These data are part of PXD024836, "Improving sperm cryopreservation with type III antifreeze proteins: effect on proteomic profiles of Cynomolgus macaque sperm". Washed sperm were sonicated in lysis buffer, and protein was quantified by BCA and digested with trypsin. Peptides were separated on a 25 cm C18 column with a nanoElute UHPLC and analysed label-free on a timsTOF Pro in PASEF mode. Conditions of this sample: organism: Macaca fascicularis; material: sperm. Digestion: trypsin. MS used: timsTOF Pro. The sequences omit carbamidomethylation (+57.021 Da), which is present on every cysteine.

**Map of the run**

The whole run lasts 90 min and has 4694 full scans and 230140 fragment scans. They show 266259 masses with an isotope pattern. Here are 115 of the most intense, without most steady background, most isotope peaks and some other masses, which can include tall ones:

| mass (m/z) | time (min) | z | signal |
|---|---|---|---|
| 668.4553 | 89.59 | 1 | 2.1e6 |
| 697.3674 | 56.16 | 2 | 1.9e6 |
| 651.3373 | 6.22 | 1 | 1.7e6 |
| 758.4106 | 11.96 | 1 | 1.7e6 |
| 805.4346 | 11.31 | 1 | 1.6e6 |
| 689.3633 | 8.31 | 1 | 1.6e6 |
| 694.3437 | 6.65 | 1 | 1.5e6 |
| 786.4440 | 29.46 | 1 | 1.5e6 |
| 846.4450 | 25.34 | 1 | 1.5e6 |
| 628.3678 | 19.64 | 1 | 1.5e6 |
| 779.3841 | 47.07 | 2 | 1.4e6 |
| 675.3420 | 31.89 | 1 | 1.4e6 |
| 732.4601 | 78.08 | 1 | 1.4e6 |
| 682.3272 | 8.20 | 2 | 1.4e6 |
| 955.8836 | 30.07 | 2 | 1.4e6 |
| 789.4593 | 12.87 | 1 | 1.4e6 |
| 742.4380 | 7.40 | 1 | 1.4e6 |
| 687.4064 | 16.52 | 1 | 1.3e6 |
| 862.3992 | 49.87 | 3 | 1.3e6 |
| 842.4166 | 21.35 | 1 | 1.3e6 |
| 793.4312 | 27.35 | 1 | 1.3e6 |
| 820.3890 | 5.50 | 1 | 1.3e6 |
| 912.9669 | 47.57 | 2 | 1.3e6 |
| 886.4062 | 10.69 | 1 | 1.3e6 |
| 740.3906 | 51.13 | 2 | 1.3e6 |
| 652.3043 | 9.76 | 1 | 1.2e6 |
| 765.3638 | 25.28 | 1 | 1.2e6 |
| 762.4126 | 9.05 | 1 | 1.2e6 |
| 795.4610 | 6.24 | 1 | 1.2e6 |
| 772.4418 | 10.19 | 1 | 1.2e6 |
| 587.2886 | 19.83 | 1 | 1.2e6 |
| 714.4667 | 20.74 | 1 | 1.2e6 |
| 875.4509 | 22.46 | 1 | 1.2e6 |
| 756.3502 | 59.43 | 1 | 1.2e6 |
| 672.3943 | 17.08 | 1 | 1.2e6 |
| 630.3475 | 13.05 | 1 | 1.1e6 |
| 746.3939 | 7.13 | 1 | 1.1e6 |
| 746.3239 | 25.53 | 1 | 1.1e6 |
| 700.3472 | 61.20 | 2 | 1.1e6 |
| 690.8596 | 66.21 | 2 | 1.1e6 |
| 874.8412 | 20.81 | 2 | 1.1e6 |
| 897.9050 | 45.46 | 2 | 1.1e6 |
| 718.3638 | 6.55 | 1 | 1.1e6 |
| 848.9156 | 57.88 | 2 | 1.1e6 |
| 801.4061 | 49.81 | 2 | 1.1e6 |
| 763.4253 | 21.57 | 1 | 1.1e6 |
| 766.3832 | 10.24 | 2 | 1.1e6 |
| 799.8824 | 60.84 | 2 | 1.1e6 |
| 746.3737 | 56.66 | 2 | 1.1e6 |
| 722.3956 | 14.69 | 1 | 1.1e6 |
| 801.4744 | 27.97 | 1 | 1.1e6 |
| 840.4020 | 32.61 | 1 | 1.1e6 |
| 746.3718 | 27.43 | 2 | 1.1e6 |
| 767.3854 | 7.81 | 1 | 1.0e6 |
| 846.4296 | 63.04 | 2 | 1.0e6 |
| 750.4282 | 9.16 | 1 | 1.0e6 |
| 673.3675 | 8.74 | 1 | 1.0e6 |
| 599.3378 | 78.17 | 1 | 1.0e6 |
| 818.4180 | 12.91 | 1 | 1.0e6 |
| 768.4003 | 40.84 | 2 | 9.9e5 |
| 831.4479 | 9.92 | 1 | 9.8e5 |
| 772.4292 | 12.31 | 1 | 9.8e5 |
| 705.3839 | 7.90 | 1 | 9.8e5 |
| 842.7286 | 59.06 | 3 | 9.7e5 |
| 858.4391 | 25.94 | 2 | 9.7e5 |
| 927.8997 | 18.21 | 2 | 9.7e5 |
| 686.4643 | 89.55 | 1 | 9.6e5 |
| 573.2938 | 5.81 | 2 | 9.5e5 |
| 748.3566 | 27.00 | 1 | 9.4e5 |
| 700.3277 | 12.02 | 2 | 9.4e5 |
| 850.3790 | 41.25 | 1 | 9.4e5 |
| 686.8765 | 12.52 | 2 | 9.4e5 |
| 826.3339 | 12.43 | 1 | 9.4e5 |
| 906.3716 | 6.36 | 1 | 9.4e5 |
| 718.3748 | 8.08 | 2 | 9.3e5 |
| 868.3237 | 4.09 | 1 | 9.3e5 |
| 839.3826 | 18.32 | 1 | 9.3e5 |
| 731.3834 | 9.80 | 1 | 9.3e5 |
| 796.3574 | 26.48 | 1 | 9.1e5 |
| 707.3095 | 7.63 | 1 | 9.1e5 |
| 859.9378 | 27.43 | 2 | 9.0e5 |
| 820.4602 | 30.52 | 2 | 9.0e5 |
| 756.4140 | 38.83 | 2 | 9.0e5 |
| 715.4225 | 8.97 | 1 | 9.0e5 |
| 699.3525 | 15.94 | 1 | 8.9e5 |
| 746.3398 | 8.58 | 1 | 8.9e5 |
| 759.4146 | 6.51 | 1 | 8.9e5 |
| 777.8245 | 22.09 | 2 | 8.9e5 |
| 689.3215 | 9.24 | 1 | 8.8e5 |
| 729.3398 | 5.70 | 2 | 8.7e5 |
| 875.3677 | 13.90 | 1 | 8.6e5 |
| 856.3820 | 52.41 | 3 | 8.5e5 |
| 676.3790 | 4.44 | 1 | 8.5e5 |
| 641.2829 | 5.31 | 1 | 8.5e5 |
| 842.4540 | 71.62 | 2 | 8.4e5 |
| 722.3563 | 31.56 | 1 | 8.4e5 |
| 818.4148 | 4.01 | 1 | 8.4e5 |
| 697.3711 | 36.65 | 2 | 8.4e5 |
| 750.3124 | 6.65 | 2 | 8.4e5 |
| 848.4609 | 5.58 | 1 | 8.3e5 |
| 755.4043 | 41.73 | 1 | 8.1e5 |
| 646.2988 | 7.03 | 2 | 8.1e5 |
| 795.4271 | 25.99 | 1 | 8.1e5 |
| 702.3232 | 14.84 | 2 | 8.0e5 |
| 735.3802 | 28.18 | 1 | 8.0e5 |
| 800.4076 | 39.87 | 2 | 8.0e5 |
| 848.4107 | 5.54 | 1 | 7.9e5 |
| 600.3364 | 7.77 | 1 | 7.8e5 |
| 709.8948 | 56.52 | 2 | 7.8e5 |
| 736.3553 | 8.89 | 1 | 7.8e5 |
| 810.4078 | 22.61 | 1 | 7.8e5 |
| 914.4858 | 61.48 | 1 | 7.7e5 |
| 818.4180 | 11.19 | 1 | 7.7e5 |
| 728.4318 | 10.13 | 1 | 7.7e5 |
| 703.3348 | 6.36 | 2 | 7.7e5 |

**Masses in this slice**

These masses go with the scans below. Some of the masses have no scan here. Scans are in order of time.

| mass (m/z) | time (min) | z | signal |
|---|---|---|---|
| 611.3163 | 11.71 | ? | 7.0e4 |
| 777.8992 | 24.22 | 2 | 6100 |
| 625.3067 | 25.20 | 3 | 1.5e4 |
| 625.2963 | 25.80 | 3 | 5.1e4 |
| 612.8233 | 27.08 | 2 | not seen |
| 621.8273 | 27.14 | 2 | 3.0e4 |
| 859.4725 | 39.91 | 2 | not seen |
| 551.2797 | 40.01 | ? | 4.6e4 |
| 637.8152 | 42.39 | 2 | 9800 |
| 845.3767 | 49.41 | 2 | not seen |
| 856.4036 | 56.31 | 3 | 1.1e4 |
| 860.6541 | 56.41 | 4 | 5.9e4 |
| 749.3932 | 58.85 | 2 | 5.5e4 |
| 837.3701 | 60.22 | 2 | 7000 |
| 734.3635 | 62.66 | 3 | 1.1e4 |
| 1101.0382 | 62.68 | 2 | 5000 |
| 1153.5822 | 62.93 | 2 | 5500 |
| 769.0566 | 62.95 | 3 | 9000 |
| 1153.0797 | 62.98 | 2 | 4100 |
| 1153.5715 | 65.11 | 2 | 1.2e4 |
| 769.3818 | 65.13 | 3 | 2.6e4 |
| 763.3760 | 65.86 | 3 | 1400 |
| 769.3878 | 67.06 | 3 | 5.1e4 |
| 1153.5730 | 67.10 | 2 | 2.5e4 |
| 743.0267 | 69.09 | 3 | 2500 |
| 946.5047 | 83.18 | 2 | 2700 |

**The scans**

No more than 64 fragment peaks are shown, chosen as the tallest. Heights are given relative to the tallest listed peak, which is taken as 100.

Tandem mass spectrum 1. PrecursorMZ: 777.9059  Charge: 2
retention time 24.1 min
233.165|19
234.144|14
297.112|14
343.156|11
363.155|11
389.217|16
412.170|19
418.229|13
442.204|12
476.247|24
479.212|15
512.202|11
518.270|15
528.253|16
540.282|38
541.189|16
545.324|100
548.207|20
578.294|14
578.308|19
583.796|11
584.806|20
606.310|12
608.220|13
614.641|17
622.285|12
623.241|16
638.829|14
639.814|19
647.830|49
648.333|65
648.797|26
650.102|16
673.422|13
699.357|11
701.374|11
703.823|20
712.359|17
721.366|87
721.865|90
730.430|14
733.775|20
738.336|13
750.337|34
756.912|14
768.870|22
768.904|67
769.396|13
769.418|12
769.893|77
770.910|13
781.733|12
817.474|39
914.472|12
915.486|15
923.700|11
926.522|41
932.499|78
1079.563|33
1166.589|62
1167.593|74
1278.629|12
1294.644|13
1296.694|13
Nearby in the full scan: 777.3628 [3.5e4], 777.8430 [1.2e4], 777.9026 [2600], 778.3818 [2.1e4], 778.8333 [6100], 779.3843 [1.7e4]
Ion assignments:
  234.144 y2
  545.324 y5
  673.422 y6
  730.430 y7
  817.474 y8
  932.499 y9
  1079.563 y10
  540.282 y10++
  1166.589 y11
  583.796 y11++
  1294.644 y12
  647.830 y12++
  721.366 y13++
  389.217 b3
  476.247 b4
  738.336 b6
  914.472 y9-H2O
  915.486 y9-NH3
  638.829 y12-H2O++
  712.359 y13-H2O++
  233.165 a2
  768.904 p-H2O++
  769.396 p-NH3++
  648.333 y12++ isotope
  721.865 y13++ isotope
  1167.593 y11 isotope
Proposed peptide: IFQSFDSGKPLTSK, 99%

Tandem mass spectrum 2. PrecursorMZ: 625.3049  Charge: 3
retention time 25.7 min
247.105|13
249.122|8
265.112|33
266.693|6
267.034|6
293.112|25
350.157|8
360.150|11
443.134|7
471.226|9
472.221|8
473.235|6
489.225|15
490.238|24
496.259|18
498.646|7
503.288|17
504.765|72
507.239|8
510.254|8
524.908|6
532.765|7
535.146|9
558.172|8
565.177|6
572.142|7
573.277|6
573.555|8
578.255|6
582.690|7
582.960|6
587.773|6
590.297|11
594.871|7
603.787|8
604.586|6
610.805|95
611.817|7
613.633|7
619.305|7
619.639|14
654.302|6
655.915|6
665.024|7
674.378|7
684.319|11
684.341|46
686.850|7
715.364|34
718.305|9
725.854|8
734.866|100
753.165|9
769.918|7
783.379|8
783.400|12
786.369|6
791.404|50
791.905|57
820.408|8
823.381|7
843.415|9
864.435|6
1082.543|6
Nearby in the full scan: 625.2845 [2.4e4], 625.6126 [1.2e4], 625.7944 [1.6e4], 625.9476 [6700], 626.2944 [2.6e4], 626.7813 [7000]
Ion assignments:
  503.288 y4
  715.364 y6
  504.765 y8++
  610.805 y10++
  684.341 y11++
  734.866 y12++
  791.404 y13++
  293.112 b2
  507.239 b4
  654.302 b5
  496.259 y8-NH3++
  725.854 y12-H2O++
  864.435 y14-NH3++
  489.225 b4-H2O
  265.112 a2
  619.305 p-H2O+++
  619.639 p-NH3+++
  249.122 internal TF
  360.150 internal FPD
  791.905 y13++ isotope
Proposed peptide: EYITFPDHRPDQISR, 99%

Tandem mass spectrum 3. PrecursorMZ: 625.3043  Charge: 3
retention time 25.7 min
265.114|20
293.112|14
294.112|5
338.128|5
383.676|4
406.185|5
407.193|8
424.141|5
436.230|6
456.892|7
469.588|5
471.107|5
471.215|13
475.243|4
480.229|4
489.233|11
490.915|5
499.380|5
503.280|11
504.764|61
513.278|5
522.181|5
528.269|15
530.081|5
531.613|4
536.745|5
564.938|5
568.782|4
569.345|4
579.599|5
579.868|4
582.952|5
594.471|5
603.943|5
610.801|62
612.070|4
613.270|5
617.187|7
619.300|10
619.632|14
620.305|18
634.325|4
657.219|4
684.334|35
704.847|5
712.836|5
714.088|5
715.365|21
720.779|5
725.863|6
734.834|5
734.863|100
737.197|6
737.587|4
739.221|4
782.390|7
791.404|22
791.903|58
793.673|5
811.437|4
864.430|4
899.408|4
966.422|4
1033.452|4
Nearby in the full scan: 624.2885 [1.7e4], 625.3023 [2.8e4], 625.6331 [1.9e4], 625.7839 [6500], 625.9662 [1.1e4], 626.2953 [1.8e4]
The same precursor as scan 2 and at about the same time. Shared peaks include scan 2's b2, y4, y6, y8++, y10++, y11++, y12++ and y13++.
Ion assignments:
  503.280 y4
  715.365 y6
  436.230 y7++
  504.764 y8++
  610.801 y10++
  684.334 y11++
  734.863 y12++
  791.404 y13++
  293.112 b2
  406.185 b3
  725.863 y12-H2O++
  782.390 y13-H2O++
  864.430 y14-NH3++
  489.233 b4-H2O
  265.114 a2
  619.300 p-H2O+++
  619.632 p-NH3+++
Proposed peptide: EYITFPDHRPDQISR, 90%

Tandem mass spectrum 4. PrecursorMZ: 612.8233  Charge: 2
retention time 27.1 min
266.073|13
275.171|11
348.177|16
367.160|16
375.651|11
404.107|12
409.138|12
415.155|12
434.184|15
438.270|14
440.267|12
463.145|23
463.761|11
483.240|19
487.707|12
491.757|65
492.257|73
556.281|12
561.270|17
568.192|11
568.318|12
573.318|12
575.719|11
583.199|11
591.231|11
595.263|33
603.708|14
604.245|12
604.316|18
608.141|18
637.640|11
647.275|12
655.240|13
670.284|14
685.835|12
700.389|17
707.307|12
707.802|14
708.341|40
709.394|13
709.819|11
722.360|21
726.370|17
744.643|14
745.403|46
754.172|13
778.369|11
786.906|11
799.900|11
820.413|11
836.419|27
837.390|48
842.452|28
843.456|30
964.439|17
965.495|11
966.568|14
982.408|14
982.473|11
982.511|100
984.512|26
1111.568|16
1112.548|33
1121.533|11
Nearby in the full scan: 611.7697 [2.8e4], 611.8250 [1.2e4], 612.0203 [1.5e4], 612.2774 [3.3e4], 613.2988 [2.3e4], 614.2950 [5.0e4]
Ion assignments:
  275.171 y2
  745.403 y6
  842.452 y7
  982.511 y9
  491.757 y9++
  1111.568 y10
  556.281 y10++
  722.360 b7
  837.390 b8
  965.495 y9-NH3
  483.240 y9-NH3++
  604.316 p-NH3++
  367.160 internal EGT[-18.0106]P
  492.257 y9++ isotope
  843.456 y7 isotope
Proposed peptide: IEGT[-18.0106]PLEDIQK, 85%; alternatively other, 15%

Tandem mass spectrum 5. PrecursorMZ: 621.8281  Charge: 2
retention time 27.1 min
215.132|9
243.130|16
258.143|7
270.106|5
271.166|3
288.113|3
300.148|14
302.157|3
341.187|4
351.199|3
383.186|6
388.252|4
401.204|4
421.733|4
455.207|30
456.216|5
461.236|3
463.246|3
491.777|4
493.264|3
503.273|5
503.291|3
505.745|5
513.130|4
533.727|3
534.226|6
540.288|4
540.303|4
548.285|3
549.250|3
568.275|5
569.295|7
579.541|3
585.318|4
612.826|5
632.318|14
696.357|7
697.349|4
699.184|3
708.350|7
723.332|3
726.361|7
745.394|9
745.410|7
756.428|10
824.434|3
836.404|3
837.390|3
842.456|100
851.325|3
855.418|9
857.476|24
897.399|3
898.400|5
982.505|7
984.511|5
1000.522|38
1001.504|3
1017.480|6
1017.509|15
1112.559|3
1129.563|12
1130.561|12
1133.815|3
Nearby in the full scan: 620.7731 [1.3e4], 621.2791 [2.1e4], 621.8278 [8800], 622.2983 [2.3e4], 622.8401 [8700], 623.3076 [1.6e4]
Relative to scan 4, the neutral mass is about 18.01 Da heavier. Recurring here: scan 4's y6 and y7. Shifted by that mass: scan 4's b8 to 855.418, y9 to 1000.522, y10 to 1129.563.
Ion assignments:
  388.252 y3
  503.291 y4
  632.318 y5
  745.410 y6
  842.456 y7
  421.733 y7++
  1000.522 y9
  1129.563 y10
  243.130 b2
  300.148 b3
  401.204 b4
  855.418 b8
  258.143 y2-NH3
  824.434 y7-H2O
  463.246 y8-H2O++
  982.505 y9-H2O
  1112.559 y10-NH3
  383.186 b4-H2O
  837.390 b8-H2O
  612.826 p-H2O++
  1130.561 y10 isotope
Proposed peptide: IEGTPLEDIQK, 99%

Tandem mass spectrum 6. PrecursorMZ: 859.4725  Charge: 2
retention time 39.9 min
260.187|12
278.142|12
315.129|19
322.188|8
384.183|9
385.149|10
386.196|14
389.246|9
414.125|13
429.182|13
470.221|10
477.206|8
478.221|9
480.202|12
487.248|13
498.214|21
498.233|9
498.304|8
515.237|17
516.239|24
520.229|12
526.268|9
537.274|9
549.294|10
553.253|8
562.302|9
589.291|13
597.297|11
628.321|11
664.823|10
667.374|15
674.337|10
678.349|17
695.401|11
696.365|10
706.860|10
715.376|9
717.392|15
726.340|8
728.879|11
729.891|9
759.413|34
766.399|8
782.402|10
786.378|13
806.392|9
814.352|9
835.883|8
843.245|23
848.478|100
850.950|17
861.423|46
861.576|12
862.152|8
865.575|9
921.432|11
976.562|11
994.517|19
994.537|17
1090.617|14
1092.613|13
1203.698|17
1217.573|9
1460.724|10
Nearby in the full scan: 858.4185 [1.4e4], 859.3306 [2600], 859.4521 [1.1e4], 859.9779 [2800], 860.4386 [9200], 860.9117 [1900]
Ion assignments:
  848.478 y8
  976.562 y9
  1090.617 y10
  1203.698 y11
  759.413 y14++
  386.196 b4
  515.237 b5
  628.321 b6
  498.214 b5-NH3
  664.823 b13-NH3++
  487.248 a5
  850.950 p-NH3++
  315.129 internal NAE
  589.291 internal PGASYI
Proposed peptide: SLNAEINKPGASYILK, 90%

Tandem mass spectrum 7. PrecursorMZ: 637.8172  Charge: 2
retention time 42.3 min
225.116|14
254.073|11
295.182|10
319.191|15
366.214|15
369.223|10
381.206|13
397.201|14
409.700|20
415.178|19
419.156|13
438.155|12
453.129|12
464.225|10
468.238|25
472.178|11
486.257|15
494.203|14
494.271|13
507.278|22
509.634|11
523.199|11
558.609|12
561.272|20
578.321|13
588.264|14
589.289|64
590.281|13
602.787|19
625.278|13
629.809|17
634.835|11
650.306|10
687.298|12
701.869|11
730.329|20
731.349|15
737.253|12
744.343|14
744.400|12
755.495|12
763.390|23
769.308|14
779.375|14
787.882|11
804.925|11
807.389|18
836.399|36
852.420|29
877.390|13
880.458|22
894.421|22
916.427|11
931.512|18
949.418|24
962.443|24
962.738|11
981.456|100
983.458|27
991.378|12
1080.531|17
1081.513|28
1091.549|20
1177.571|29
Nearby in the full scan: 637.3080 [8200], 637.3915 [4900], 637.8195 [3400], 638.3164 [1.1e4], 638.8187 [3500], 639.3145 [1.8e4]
Ion assignments:
  807.389 y7
  894.421 y8
  981.456 y9
  1080.531 y10
  1177.571 y11
  589.289 y11++
  381.206 b4
  468.238 b5
  730.329 b7
  877.390 y8-NH3
  415.178 internal DADI
Proposed peptide: PPVSSFDADIAR, 99%

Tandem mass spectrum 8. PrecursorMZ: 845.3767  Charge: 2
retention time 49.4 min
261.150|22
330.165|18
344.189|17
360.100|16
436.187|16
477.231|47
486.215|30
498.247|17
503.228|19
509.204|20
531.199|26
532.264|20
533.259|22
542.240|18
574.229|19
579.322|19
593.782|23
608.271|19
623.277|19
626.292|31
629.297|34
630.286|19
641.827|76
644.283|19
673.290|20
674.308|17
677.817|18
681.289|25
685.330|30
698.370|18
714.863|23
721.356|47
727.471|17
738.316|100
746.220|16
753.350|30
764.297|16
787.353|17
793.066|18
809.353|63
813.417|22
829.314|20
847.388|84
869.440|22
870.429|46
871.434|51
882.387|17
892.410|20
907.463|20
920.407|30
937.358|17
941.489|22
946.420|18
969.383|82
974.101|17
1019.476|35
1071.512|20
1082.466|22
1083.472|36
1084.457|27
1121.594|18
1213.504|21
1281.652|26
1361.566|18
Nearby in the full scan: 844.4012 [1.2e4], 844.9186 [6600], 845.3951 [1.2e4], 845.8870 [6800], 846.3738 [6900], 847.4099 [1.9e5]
Ion assignments:
  261.150 y3
  681.289 y6
  738.316 y7
  809.353 y8
  969.383 y9
  1082.466 y10
  1213.504 y11
  330.165 b3
  477.231 b4
  608.271 b5
  721.356 b6
  344.189 y4-CH4SO
  509.204 internal TEFM
Proposed peptide: VTEFMLCAGSWM[+15.9949]GGK, 90%
Probably mixed in: EMFPIEAGAINPENR, charge 2, m/z 844.40; its peaks: y5 629.297, y7 813.417, y8 870.429, b9 946.420

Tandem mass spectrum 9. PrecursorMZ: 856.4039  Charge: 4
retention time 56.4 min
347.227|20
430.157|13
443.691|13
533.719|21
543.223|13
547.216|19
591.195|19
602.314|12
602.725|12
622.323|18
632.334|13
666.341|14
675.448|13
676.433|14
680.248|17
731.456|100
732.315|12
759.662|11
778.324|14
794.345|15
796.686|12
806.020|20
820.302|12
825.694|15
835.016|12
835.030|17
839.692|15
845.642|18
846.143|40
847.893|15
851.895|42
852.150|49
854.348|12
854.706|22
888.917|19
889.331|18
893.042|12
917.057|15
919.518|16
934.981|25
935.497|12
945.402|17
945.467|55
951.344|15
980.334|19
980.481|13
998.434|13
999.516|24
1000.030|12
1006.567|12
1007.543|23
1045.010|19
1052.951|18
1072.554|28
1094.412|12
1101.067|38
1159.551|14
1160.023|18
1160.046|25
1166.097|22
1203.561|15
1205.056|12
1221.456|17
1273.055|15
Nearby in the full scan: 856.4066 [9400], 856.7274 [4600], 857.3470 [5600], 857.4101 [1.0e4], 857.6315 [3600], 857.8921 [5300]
Ion assignments:
  347.227 y3
  731.456 y7
  919.518 y9
  1006.567 y10
  999.516 y21++
  820.302 b7
  980.334 b8
  547.216 b9++
  917.057 b27+++
  602.314 y13-H2O++
  934.981 y20-H2O++
  935.497 y20-NH3++
  602.725 b10-NH3++
  851.895 p-H2O++++
  852.150 p-NH3++++
Proposed peptide: KEAESCDCLQGFQ[-17.0265]LTHSLGGGTGSGMGTLLISK, 10%; alternatively KEAESCDCLQ[-17.0265]GFQLTHSLGGGTGSGMGTLLISK, 10%; alternatively KEAESCDCLQGFQ[-17.0265]LTHSLGGGTGSGMGTLLLSK, 10%; alternatively other, 70%

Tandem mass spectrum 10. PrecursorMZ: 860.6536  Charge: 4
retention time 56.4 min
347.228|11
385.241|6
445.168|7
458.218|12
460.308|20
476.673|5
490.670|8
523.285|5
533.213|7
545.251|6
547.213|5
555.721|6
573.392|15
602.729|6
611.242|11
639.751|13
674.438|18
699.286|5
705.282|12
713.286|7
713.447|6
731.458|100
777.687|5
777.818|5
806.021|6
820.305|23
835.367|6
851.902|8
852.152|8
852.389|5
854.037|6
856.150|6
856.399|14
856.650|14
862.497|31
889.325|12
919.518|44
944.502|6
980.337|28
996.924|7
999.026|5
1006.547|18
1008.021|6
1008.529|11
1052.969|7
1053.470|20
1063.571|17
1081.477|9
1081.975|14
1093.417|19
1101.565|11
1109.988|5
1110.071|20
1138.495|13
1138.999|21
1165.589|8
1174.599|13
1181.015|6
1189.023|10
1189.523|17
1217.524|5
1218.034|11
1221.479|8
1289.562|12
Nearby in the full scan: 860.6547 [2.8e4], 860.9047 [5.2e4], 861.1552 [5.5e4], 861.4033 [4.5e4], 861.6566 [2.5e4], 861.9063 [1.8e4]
Ion assignments:
  347.228 y3
  460.308 y4
  573.392 y5
  674.438 y6
  731.458 y7
  862.497 y8
  919.518 y9
  1006.547 y10
  1063.571 y11
  1008.021 y21++
  1110.071 y23++
  458.218 b4
  545.251 b5
  705.282 b6
  820.305 b7
  980.337 b8
  490.670 b8++
  1093.417 b9
  547.213 b9++
  1221.479 b10
  611.242 b10++
  639.751 b11++
  713.286 b12++
  1052.969 b18++
  1081.477 b19++
  1109.988 b20++
  1138.495 b21++
  1189.023 b22++
  1217.524 b23++
  1289.562 b25++
  713.447 y7-H2O
  523.285 y11-H2O++
  999.026 y21-H2O++
  1101.565 y23-NH3++
  1165.589 y24-NH3++
  602.729 b10-NH3++
  856.150 p-H2O++++
  856.399 p-NH3++++
  385.241 internal GTLL
  856.650 p-NH3++++ isotope
  1008.529 y21++ isotope
  1081.975 b19++ isotope
  1138.999 b21++ isotope
  1189.523 b22++ isotope
  1218.034 b23++ isotope
Proposed peptide: KEAESCDCLQGFQLTHSLGGGTGSGMGTLLISK, 65%; alternatively KEAESCDCLQGFQLTHSLGGGTGSGMGTLLLSK, 30%

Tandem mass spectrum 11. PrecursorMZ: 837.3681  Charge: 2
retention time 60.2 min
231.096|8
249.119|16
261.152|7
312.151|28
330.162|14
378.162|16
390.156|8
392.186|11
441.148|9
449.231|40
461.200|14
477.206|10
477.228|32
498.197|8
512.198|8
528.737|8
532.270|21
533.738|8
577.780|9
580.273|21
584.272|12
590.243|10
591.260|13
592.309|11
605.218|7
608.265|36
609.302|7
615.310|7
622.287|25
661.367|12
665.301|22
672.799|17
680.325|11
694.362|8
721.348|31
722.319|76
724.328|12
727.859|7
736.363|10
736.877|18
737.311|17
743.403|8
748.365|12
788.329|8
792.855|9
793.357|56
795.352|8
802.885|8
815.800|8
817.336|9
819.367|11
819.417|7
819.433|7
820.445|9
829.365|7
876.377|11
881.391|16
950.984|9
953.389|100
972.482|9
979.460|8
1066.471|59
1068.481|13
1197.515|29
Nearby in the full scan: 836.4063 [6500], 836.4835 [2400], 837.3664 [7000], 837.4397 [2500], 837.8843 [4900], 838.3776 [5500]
Against scan 8, the neutral mass is about 16.02 Da lighter. The peaks in common include scan 8's b3, b4, b5, b6 and y3. Moved by the same mass: that scan's y10 to 1066.471.
Ion assignments:
  261.152 y3
  392.186 y4
  665.301 y6
  722.319 y7
  793.357 y8
  953.389 y9
  1066.471 y10
  533.738 y10++
  1197.515 y11
  672.799 y12++
  737.311 y13++
  330.162 b3
  477.228 b4
  608.265 b5
  721.348 b6
  881.391 b7
  312.151 b3-H2O
  449.231 a4
  580.273 a5
  231.096 internal TE
  378.162 internal TEF
Proposed peptide: VTEFMLCAGSWMGGK, 99%

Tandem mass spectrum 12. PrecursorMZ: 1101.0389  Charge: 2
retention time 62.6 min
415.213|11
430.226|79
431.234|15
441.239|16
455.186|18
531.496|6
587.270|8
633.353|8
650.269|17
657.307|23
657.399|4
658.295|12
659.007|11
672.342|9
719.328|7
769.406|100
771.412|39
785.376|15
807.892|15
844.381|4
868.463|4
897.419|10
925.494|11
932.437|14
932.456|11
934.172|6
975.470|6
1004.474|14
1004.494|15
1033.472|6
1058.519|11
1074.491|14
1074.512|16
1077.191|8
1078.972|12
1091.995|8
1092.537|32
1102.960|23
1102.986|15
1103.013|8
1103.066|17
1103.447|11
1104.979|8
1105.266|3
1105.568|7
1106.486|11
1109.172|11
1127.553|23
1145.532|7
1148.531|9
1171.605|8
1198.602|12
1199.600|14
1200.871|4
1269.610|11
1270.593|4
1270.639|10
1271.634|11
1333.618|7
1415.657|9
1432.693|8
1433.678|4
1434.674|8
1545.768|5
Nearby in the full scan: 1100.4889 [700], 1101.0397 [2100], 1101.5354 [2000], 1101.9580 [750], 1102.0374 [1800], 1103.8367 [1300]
Ion assignments:
  430.226 y4
  769.406 y7
  868.463 y8
  925.494 y9
  1198.602 y12
  785.376 b8
  932.456 b9
  1074.512 b11
  1333.618 b14
  1432.693 b15
  1127.553 b12-H2O
  1415.657 b15-NH3
  1092.537 p-NH3++
  1199.600 y12 isotope
Proposed peptide: LTDQGAAQFAAAMGVPEIPGEK, 90%

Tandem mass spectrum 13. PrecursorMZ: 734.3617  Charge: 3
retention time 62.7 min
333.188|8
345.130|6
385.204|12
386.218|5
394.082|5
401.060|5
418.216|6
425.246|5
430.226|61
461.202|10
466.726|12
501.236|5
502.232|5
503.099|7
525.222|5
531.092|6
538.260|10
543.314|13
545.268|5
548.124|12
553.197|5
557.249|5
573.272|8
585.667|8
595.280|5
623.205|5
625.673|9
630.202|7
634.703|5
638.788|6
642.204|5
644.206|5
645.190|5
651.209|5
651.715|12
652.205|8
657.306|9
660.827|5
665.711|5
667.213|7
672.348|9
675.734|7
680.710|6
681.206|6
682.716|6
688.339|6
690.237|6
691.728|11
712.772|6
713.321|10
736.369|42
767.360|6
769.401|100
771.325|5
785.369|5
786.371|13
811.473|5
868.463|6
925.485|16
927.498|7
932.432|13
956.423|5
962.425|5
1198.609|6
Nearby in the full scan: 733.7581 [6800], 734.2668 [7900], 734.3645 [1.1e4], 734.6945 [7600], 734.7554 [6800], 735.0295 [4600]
Same neutral mass as scan 12, in a different charge state and at about the same time. Shared peaks include scan 12's b8, y4, y7, y8, y9 and y12.
Ion assignments:
  430.226 y4
  543.314 y5
  672.348 y6
  769.401 y7
  385.204 y7++
  868.463 y8
  925.485 y9
  1198.609 y12
  657.306 b7
  785.369 b8
  932.432 b9
  767.360 b8-H2O
Proposed peptide: LTDQGAAQFAAAMGVPEIPGEK, 90%

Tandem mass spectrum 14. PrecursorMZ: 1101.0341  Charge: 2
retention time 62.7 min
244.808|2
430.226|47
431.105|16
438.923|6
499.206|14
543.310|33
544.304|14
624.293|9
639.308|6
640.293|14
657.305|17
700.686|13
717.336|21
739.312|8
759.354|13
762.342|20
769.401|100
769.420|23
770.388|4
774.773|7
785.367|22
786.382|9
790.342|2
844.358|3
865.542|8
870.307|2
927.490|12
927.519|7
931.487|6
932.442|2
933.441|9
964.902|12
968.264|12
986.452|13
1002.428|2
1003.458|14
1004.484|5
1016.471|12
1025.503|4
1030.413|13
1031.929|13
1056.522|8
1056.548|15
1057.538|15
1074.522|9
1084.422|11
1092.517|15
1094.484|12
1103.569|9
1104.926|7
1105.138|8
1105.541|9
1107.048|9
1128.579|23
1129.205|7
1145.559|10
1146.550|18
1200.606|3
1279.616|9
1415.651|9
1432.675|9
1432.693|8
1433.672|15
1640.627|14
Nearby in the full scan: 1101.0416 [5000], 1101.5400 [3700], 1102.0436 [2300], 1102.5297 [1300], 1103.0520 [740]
Same precursor as scan 12 and at about the same time. Shared peaks include scan 12's b8, b9, b11, b15, y4 and y7.
Ion assignments:
  430.226 y4
  543.310 y5
  769.401 y7
  1056.548 y10
  657.305 b7
  785.367 b8
  932.442 b9
  1074.522 b11
  1145.559 b12
  1432.693 b15
  639.308 b7-H2O
  640.293 b7-NH3
  986.452 b10-NH3
  1056.522 b11-H2O
  1415.651 b15-NH3
  1092.517 p-NH3++
Proposed peptide: LTDQGAAQFAAAMGVPEIPGEK, 90%

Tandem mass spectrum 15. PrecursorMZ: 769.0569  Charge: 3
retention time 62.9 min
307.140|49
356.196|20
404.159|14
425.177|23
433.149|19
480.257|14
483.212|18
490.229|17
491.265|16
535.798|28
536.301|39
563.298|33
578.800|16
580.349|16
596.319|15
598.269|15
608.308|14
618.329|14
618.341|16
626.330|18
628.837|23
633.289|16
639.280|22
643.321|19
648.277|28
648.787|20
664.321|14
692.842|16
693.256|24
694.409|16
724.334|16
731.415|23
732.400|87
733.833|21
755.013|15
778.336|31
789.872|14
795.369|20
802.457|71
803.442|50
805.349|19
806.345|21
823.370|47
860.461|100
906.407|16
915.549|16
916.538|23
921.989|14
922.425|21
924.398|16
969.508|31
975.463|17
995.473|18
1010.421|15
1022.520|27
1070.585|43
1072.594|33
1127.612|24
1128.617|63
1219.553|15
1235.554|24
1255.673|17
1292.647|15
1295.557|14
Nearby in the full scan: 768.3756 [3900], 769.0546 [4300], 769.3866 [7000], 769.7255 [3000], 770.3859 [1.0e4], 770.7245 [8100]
Ion assignments:
  307.140 y2
  491.265 y4
  732.400 y7
  803.442 y8
  860.461 y9
  1070.585 y11
  535.798 y11++
  1127.612 y12
  1255.673 y13
  1022.520 y22++
  425.177 b3
  823.370 b8
  922.425 b9
  1235.554 b13
  693.256 b7-NH3
  805.349 b8-H2O
  806.345 b8-NH3
  795.369 a8
Proposed peptide: NFYGGNGIVGAQGPLGAGIALACK, 99%

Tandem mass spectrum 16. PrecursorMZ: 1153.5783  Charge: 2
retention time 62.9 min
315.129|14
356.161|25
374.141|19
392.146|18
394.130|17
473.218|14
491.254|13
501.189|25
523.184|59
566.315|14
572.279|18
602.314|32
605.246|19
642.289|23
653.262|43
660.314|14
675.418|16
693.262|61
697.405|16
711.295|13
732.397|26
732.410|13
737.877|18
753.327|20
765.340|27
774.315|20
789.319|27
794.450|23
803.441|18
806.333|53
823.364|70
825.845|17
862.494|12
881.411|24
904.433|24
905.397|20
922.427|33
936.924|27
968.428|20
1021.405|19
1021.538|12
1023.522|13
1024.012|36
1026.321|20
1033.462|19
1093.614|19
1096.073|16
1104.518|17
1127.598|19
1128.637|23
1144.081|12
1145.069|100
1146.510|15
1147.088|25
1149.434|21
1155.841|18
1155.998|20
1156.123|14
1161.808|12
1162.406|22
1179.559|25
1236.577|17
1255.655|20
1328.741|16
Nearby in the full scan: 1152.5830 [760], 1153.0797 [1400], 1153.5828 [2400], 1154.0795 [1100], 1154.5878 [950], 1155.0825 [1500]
Ion assignments:
  491.254 y4
  732.410 y7
  803.441 y8
  1127.598 y12
  1255.655 y13
  1096.073 y23++
  653.262 b6
  823.364 b8
  922.427 b9
  693.262 b7-NH3
  806.333 b8-NH3
  904.433 b9-H2O
  905.397 b9-NH3
  1033.462 b11-NH3
  1144.081 p-H2O++
Proposed peptide: NFYGGNGIVGAQGPLGAGIALACK with an M+1 precursor, 45%; alternatively NFYGGNGIVGAQ[+0.9840]GPLGAGIALACK, 5%; alternatively other, 50%

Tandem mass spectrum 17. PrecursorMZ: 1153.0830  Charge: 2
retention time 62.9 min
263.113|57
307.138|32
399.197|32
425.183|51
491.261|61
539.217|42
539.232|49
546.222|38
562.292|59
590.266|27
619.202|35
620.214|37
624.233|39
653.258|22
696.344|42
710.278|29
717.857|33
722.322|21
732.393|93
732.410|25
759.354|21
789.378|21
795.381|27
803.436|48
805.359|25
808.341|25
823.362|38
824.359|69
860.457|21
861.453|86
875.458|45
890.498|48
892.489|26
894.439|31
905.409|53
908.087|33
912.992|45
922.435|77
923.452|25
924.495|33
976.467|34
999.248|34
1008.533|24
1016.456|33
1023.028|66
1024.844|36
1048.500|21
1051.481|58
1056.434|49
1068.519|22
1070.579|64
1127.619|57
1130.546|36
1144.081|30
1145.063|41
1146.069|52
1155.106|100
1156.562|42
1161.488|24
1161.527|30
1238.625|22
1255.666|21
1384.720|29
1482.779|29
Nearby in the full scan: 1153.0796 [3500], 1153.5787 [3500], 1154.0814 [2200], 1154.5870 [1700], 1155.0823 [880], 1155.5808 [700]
The same neutral mass as scan 15, in a different charge state and at about the same time. Shared peaks include that scan's y2, y4, y7, y8, y9, y11, y12 and y13.
Ion assignments:
  307.138 y2
  491.261 y4
  562.292 y5
  732.410 y7
  803.436 y8
  860.457 y9
  1070.579 y11
  1127.619 y12
  1255.666 y13
  1482.779 y16
  425.183 b3
  539.232 b5
  653.258 b6
  710.278 b7
  823.362 b8
  922.435 b9
  1238.625 y13-NH3
  875.458 y19-NH3++
  805.359 b8-H2O
  905.409 b9-NH3
  1161.527 b12-NH3
  894.439 a9
  1144.081 p-H2O++
Proposed peptide: NFYGGNGIVGAQGPLGAGIALACK, 99%

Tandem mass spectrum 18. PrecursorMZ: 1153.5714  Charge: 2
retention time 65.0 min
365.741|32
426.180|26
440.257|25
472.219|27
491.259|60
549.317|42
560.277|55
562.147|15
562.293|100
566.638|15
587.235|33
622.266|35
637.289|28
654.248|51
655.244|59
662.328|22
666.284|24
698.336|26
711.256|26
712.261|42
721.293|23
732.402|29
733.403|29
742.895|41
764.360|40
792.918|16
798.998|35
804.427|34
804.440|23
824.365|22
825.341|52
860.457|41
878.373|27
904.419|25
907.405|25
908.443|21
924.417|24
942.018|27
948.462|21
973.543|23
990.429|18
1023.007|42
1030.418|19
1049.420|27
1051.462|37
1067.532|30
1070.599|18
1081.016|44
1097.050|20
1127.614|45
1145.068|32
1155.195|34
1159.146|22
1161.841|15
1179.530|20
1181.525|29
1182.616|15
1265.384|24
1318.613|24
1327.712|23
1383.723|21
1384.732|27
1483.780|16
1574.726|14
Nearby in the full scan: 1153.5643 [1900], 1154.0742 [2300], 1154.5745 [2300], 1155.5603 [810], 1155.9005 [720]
Relative to scan 17, the neutral mass is about 0.98 Da heavier. Shared peaks include scan 17's y4, y5, y7, y9, y11 and y12. Shifted by that mass: scan 17's b6 to 654.248, b7 to 711.256.
Ion assignments:
  491.259 y4
  562.293 y5
  732.402 y7
  860.457 y9
  973.543 y10
  1070.599 y11
  1127.614 y12
  1383.723 y15
  1023.007 y22++
  654.248 b6
  711.256 b7
  1051.462 b11
  1179.530 b12
  1574.726 b17
  1145.068 p-NH3++
  1384.732 y15 isotope
Proposed peptide: NFYGGN[+0.9840]GIVGAQGPLGAGIALACK, 85%; alternatively other, 15%

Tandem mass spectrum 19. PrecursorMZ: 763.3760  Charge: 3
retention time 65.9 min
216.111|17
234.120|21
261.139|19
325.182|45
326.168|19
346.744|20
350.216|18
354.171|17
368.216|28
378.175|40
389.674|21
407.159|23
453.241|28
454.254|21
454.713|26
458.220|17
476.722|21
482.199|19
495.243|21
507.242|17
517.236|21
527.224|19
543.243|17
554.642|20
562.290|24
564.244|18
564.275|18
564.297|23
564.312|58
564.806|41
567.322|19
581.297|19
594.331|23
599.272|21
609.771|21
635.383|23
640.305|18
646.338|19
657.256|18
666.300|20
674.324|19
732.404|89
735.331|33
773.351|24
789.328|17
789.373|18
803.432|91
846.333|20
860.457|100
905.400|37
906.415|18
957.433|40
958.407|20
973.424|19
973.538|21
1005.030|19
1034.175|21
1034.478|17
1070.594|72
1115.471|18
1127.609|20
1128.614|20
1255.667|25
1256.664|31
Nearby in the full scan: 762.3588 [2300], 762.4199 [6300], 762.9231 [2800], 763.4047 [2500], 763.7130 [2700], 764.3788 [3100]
Ion assignments:
  378.175 y3
  562.290 y5
  732.404 y7
  803.432 y8
  860.457 y9
  973.538 y10
  1070.594 y11
  1127.609 y12
  564.312 y12++
  1255.667 y13
  482.199 b4
  905.400 b9
  407.159 b3-H2O
  234.120 a2
  325.182 internal GPLG
  354.171 internal AQGP
  1128.614 y12 isotope
  1256.664 y13 isotope
Proposed peptide: NFYGGN[-17.0265]GIVGAQGPLGAGIALACK, 30%; alternatively N[-17.0265]FYGGNGIVGAQGPLGAGIALACK, 5%; alternatively other, 65%

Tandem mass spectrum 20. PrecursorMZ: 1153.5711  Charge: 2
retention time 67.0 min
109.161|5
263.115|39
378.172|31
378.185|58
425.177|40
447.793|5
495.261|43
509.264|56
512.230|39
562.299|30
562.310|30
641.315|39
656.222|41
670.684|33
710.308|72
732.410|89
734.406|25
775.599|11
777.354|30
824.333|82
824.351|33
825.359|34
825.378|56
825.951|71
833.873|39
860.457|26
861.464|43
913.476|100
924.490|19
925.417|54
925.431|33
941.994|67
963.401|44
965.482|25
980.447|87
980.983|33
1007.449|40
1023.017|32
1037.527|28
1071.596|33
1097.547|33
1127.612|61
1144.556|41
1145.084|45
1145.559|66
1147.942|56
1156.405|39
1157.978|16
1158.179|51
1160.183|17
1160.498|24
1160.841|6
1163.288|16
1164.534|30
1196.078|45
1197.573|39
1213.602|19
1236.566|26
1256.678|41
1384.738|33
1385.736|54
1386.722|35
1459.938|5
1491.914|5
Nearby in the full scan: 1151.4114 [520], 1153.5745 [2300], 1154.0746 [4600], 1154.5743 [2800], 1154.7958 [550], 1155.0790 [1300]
The same precursor as scan 18, but 2 min later. The peaks in common include scan 18's y5, y7, y9, y12 and y22++.
Ion assignments:
  378.185 y3
  562.299 y5
  732.410 y7
  860.457 y9
  1127.612 y12
  1023.017 y22++
  425.177 b3
  824.351 b8
  980.447 b10
  1236.566 b13
  963.401 b10-NH3
  1144.556 p-H2O++
  1145.084 p-NH3++
  825.359 b8 isotope
Proposed peptide: NFYGGN[+0.9840]GIVGAQGPLGAGIALACK, 80%; alternatively NFYGGNGIVGAQ[+0.9840]GPLGAGIALACK, 10%

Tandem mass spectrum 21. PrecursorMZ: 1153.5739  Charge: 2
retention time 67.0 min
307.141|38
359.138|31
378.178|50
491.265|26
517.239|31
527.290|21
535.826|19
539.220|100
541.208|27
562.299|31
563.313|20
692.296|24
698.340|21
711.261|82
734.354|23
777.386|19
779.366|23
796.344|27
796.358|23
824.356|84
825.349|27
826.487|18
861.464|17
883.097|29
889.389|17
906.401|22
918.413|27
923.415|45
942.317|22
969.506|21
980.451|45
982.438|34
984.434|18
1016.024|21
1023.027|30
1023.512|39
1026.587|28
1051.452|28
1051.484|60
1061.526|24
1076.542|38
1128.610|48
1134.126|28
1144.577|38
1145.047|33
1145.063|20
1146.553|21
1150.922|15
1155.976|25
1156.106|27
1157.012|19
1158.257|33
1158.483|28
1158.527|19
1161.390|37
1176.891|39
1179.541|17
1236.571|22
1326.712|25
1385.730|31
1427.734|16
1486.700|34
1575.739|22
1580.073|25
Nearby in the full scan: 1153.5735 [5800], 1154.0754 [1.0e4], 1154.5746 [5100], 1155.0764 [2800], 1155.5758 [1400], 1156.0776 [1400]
Same precursor as scan 18, but 2 min later. Recurring here: scan 18's b7, b11, b12, y4, y5 and y22++.
Ion assignments:
  307.141 y2
  378.178 y3
  491.265 y4
  562.299 y5
  1326.712 y14
  1023.027 y22++
  539.220 b5
  711.261 b7
  824.356 b8
  923.415 b9
  980.451 b10
  1051.484 b11
  1179.541 b12
  1236.571 b13
  906.401 b9-NH3
  1486.700 b16-NH3
  796.358 a8
  1144.577 p-H2O++
  1145.063 p-NH3++
Proposed peptide: NFYGGN[+0.9840]GIVGAQGPLGAGIALACK, 90%; alternatively N[+0.9840]FYGGNGIVGAQGPLGAGIALACK, 5%

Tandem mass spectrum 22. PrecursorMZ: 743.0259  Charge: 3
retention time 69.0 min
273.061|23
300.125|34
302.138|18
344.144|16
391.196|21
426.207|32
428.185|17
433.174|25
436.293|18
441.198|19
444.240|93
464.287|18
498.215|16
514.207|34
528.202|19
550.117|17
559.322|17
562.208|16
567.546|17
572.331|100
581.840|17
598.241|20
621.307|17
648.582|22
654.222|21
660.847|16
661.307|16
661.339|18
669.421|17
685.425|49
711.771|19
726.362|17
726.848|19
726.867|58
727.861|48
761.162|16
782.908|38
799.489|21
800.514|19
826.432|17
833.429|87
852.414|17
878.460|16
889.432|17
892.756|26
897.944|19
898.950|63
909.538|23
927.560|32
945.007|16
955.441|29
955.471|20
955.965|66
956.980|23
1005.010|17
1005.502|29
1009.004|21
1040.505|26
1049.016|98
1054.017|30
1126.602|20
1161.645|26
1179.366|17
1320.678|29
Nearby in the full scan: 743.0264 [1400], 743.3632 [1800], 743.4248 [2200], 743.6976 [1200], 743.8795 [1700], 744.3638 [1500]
Ion assignments:
  444.240 y4
  572.331 y5
  685.425 y6
  1320.678 y11
  660.847 y11++
  726.362 y12++
  782.908 y13++
  833.429 y14++
  897.944 y15++
  955.471 y16++
  1005.010 y17++
  433.174 b4
  562.208 b5
  909.538 y8-NH3
  889.432 y15-NH3++
  344.144 internal VDE
Proposed peptide: MSVDETLMCSFQILKPAEK, 99%

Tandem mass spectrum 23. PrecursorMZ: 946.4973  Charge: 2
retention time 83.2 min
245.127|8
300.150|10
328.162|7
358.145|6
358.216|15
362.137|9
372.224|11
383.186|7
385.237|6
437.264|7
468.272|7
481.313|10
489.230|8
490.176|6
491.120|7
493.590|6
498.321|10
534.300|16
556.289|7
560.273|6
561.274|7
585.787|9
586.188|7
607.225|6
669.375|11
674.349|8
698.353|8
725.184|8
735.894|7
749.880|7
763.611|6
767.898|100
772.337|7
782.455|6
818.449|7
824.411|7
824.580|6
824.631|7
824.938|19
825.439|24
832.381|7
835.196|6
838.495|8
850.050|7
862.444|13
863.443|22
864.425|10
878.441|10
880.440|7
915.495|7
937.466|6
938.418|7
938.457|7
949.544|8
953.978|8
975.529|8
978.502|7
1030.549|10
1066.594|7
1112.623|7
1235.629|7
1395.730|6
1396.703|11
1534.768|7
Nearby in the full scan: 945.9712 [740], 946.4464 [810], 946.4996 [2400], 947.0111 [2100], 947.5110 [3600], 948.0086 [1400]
Ion assignments:
  862.444 y7
  975.529 y8
  1235.629 y10
  1534.768 y13
  767.898 y13++
  245.127 b2
  358.216 b3
  1030.549 b9
  735.894 y13-CH4SO++
  437.264 b4-H2O
  560.273 internal PTTM[+15.9949]L
Proposed peptide: MIIPTTM[+15.9949]LLPMTWLSK, 90%

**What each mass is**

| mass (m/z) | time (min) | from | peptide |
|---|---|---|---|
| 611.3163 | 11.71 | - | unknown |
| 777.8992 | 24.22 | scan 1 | IFQSFDSGKPLTSK |
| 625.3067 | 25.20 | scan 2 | EYITFPDHRPDQISR |
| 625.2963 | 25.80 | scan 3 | EYITFPDHRPDQISR |
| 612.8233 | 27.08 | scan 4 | IEGT[-18.0106]PLEDIQK |
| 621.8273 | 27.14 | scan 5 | IEGTPLEDIQK |
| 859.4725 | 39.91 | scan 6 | SLNAEINKPGASYILK |
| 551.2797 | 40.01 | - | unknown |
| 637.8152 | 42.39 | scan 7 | PPVSSFDADIAR |
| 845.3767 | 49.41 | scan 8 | VTEFMLCAGSWM[+15.9949]GGK |
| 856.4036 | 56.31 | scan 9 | KEAESCDCLQGFQ[-17.0265]LTHSLGGGTGSGMGTLLISK (only a guess) |
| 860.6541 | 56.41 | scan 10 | KEAESCDCLQGFQLTHSLGGGTGSGMGTLLISK (I or L uncertain) |
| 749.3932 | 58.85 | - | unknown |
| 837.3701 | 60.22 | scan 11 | VTEFMLCAGSWMGGK |
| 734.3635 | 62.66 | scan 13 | LTDQGAAQFAAAMGVPEIPGEK |
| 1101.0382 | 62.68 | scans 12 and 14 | LTDQGAAQFAAAMGVPEIPGEK |
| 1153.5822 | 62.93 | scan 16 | NFYGGNGIVGAQGPLGAGIALACK with an M+1 precursor (only a guess) |
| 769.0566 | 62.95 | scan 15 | NFYGGNGIVGAQGPLGAGIALACK |
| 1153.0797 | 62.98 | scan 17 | NFYGGNGIVGAQGPLGAGIALACK |
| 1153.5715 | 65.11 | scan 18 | NFYGGN[+0.9840]GIVGAQGPLGAGIALACK |
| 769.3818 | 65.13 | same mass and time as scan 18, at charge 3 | NFYGGN[+0.9840]GIVGAQGPLGAGIALACK |
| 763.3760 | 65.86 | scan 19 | NFYGGN[-17.0265]GIVGAQGPLGAGIALACK (only a guess) |
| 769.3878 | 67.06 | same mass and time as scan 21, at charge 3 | NFYGGN[+0.9840]GIVGAQGPLGAGIALACK (site uncertain) |
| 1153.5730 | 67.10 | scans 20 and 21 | NFYGGN[+0.9840]GIVGAQGPLGAGIALACK (site uncertain) |
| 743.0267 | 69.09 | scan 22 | MSVDETLMCSFQILKPAEK |
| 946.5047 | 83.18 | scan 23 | MIIPTTM[+15.9949]LLPMTWLSK |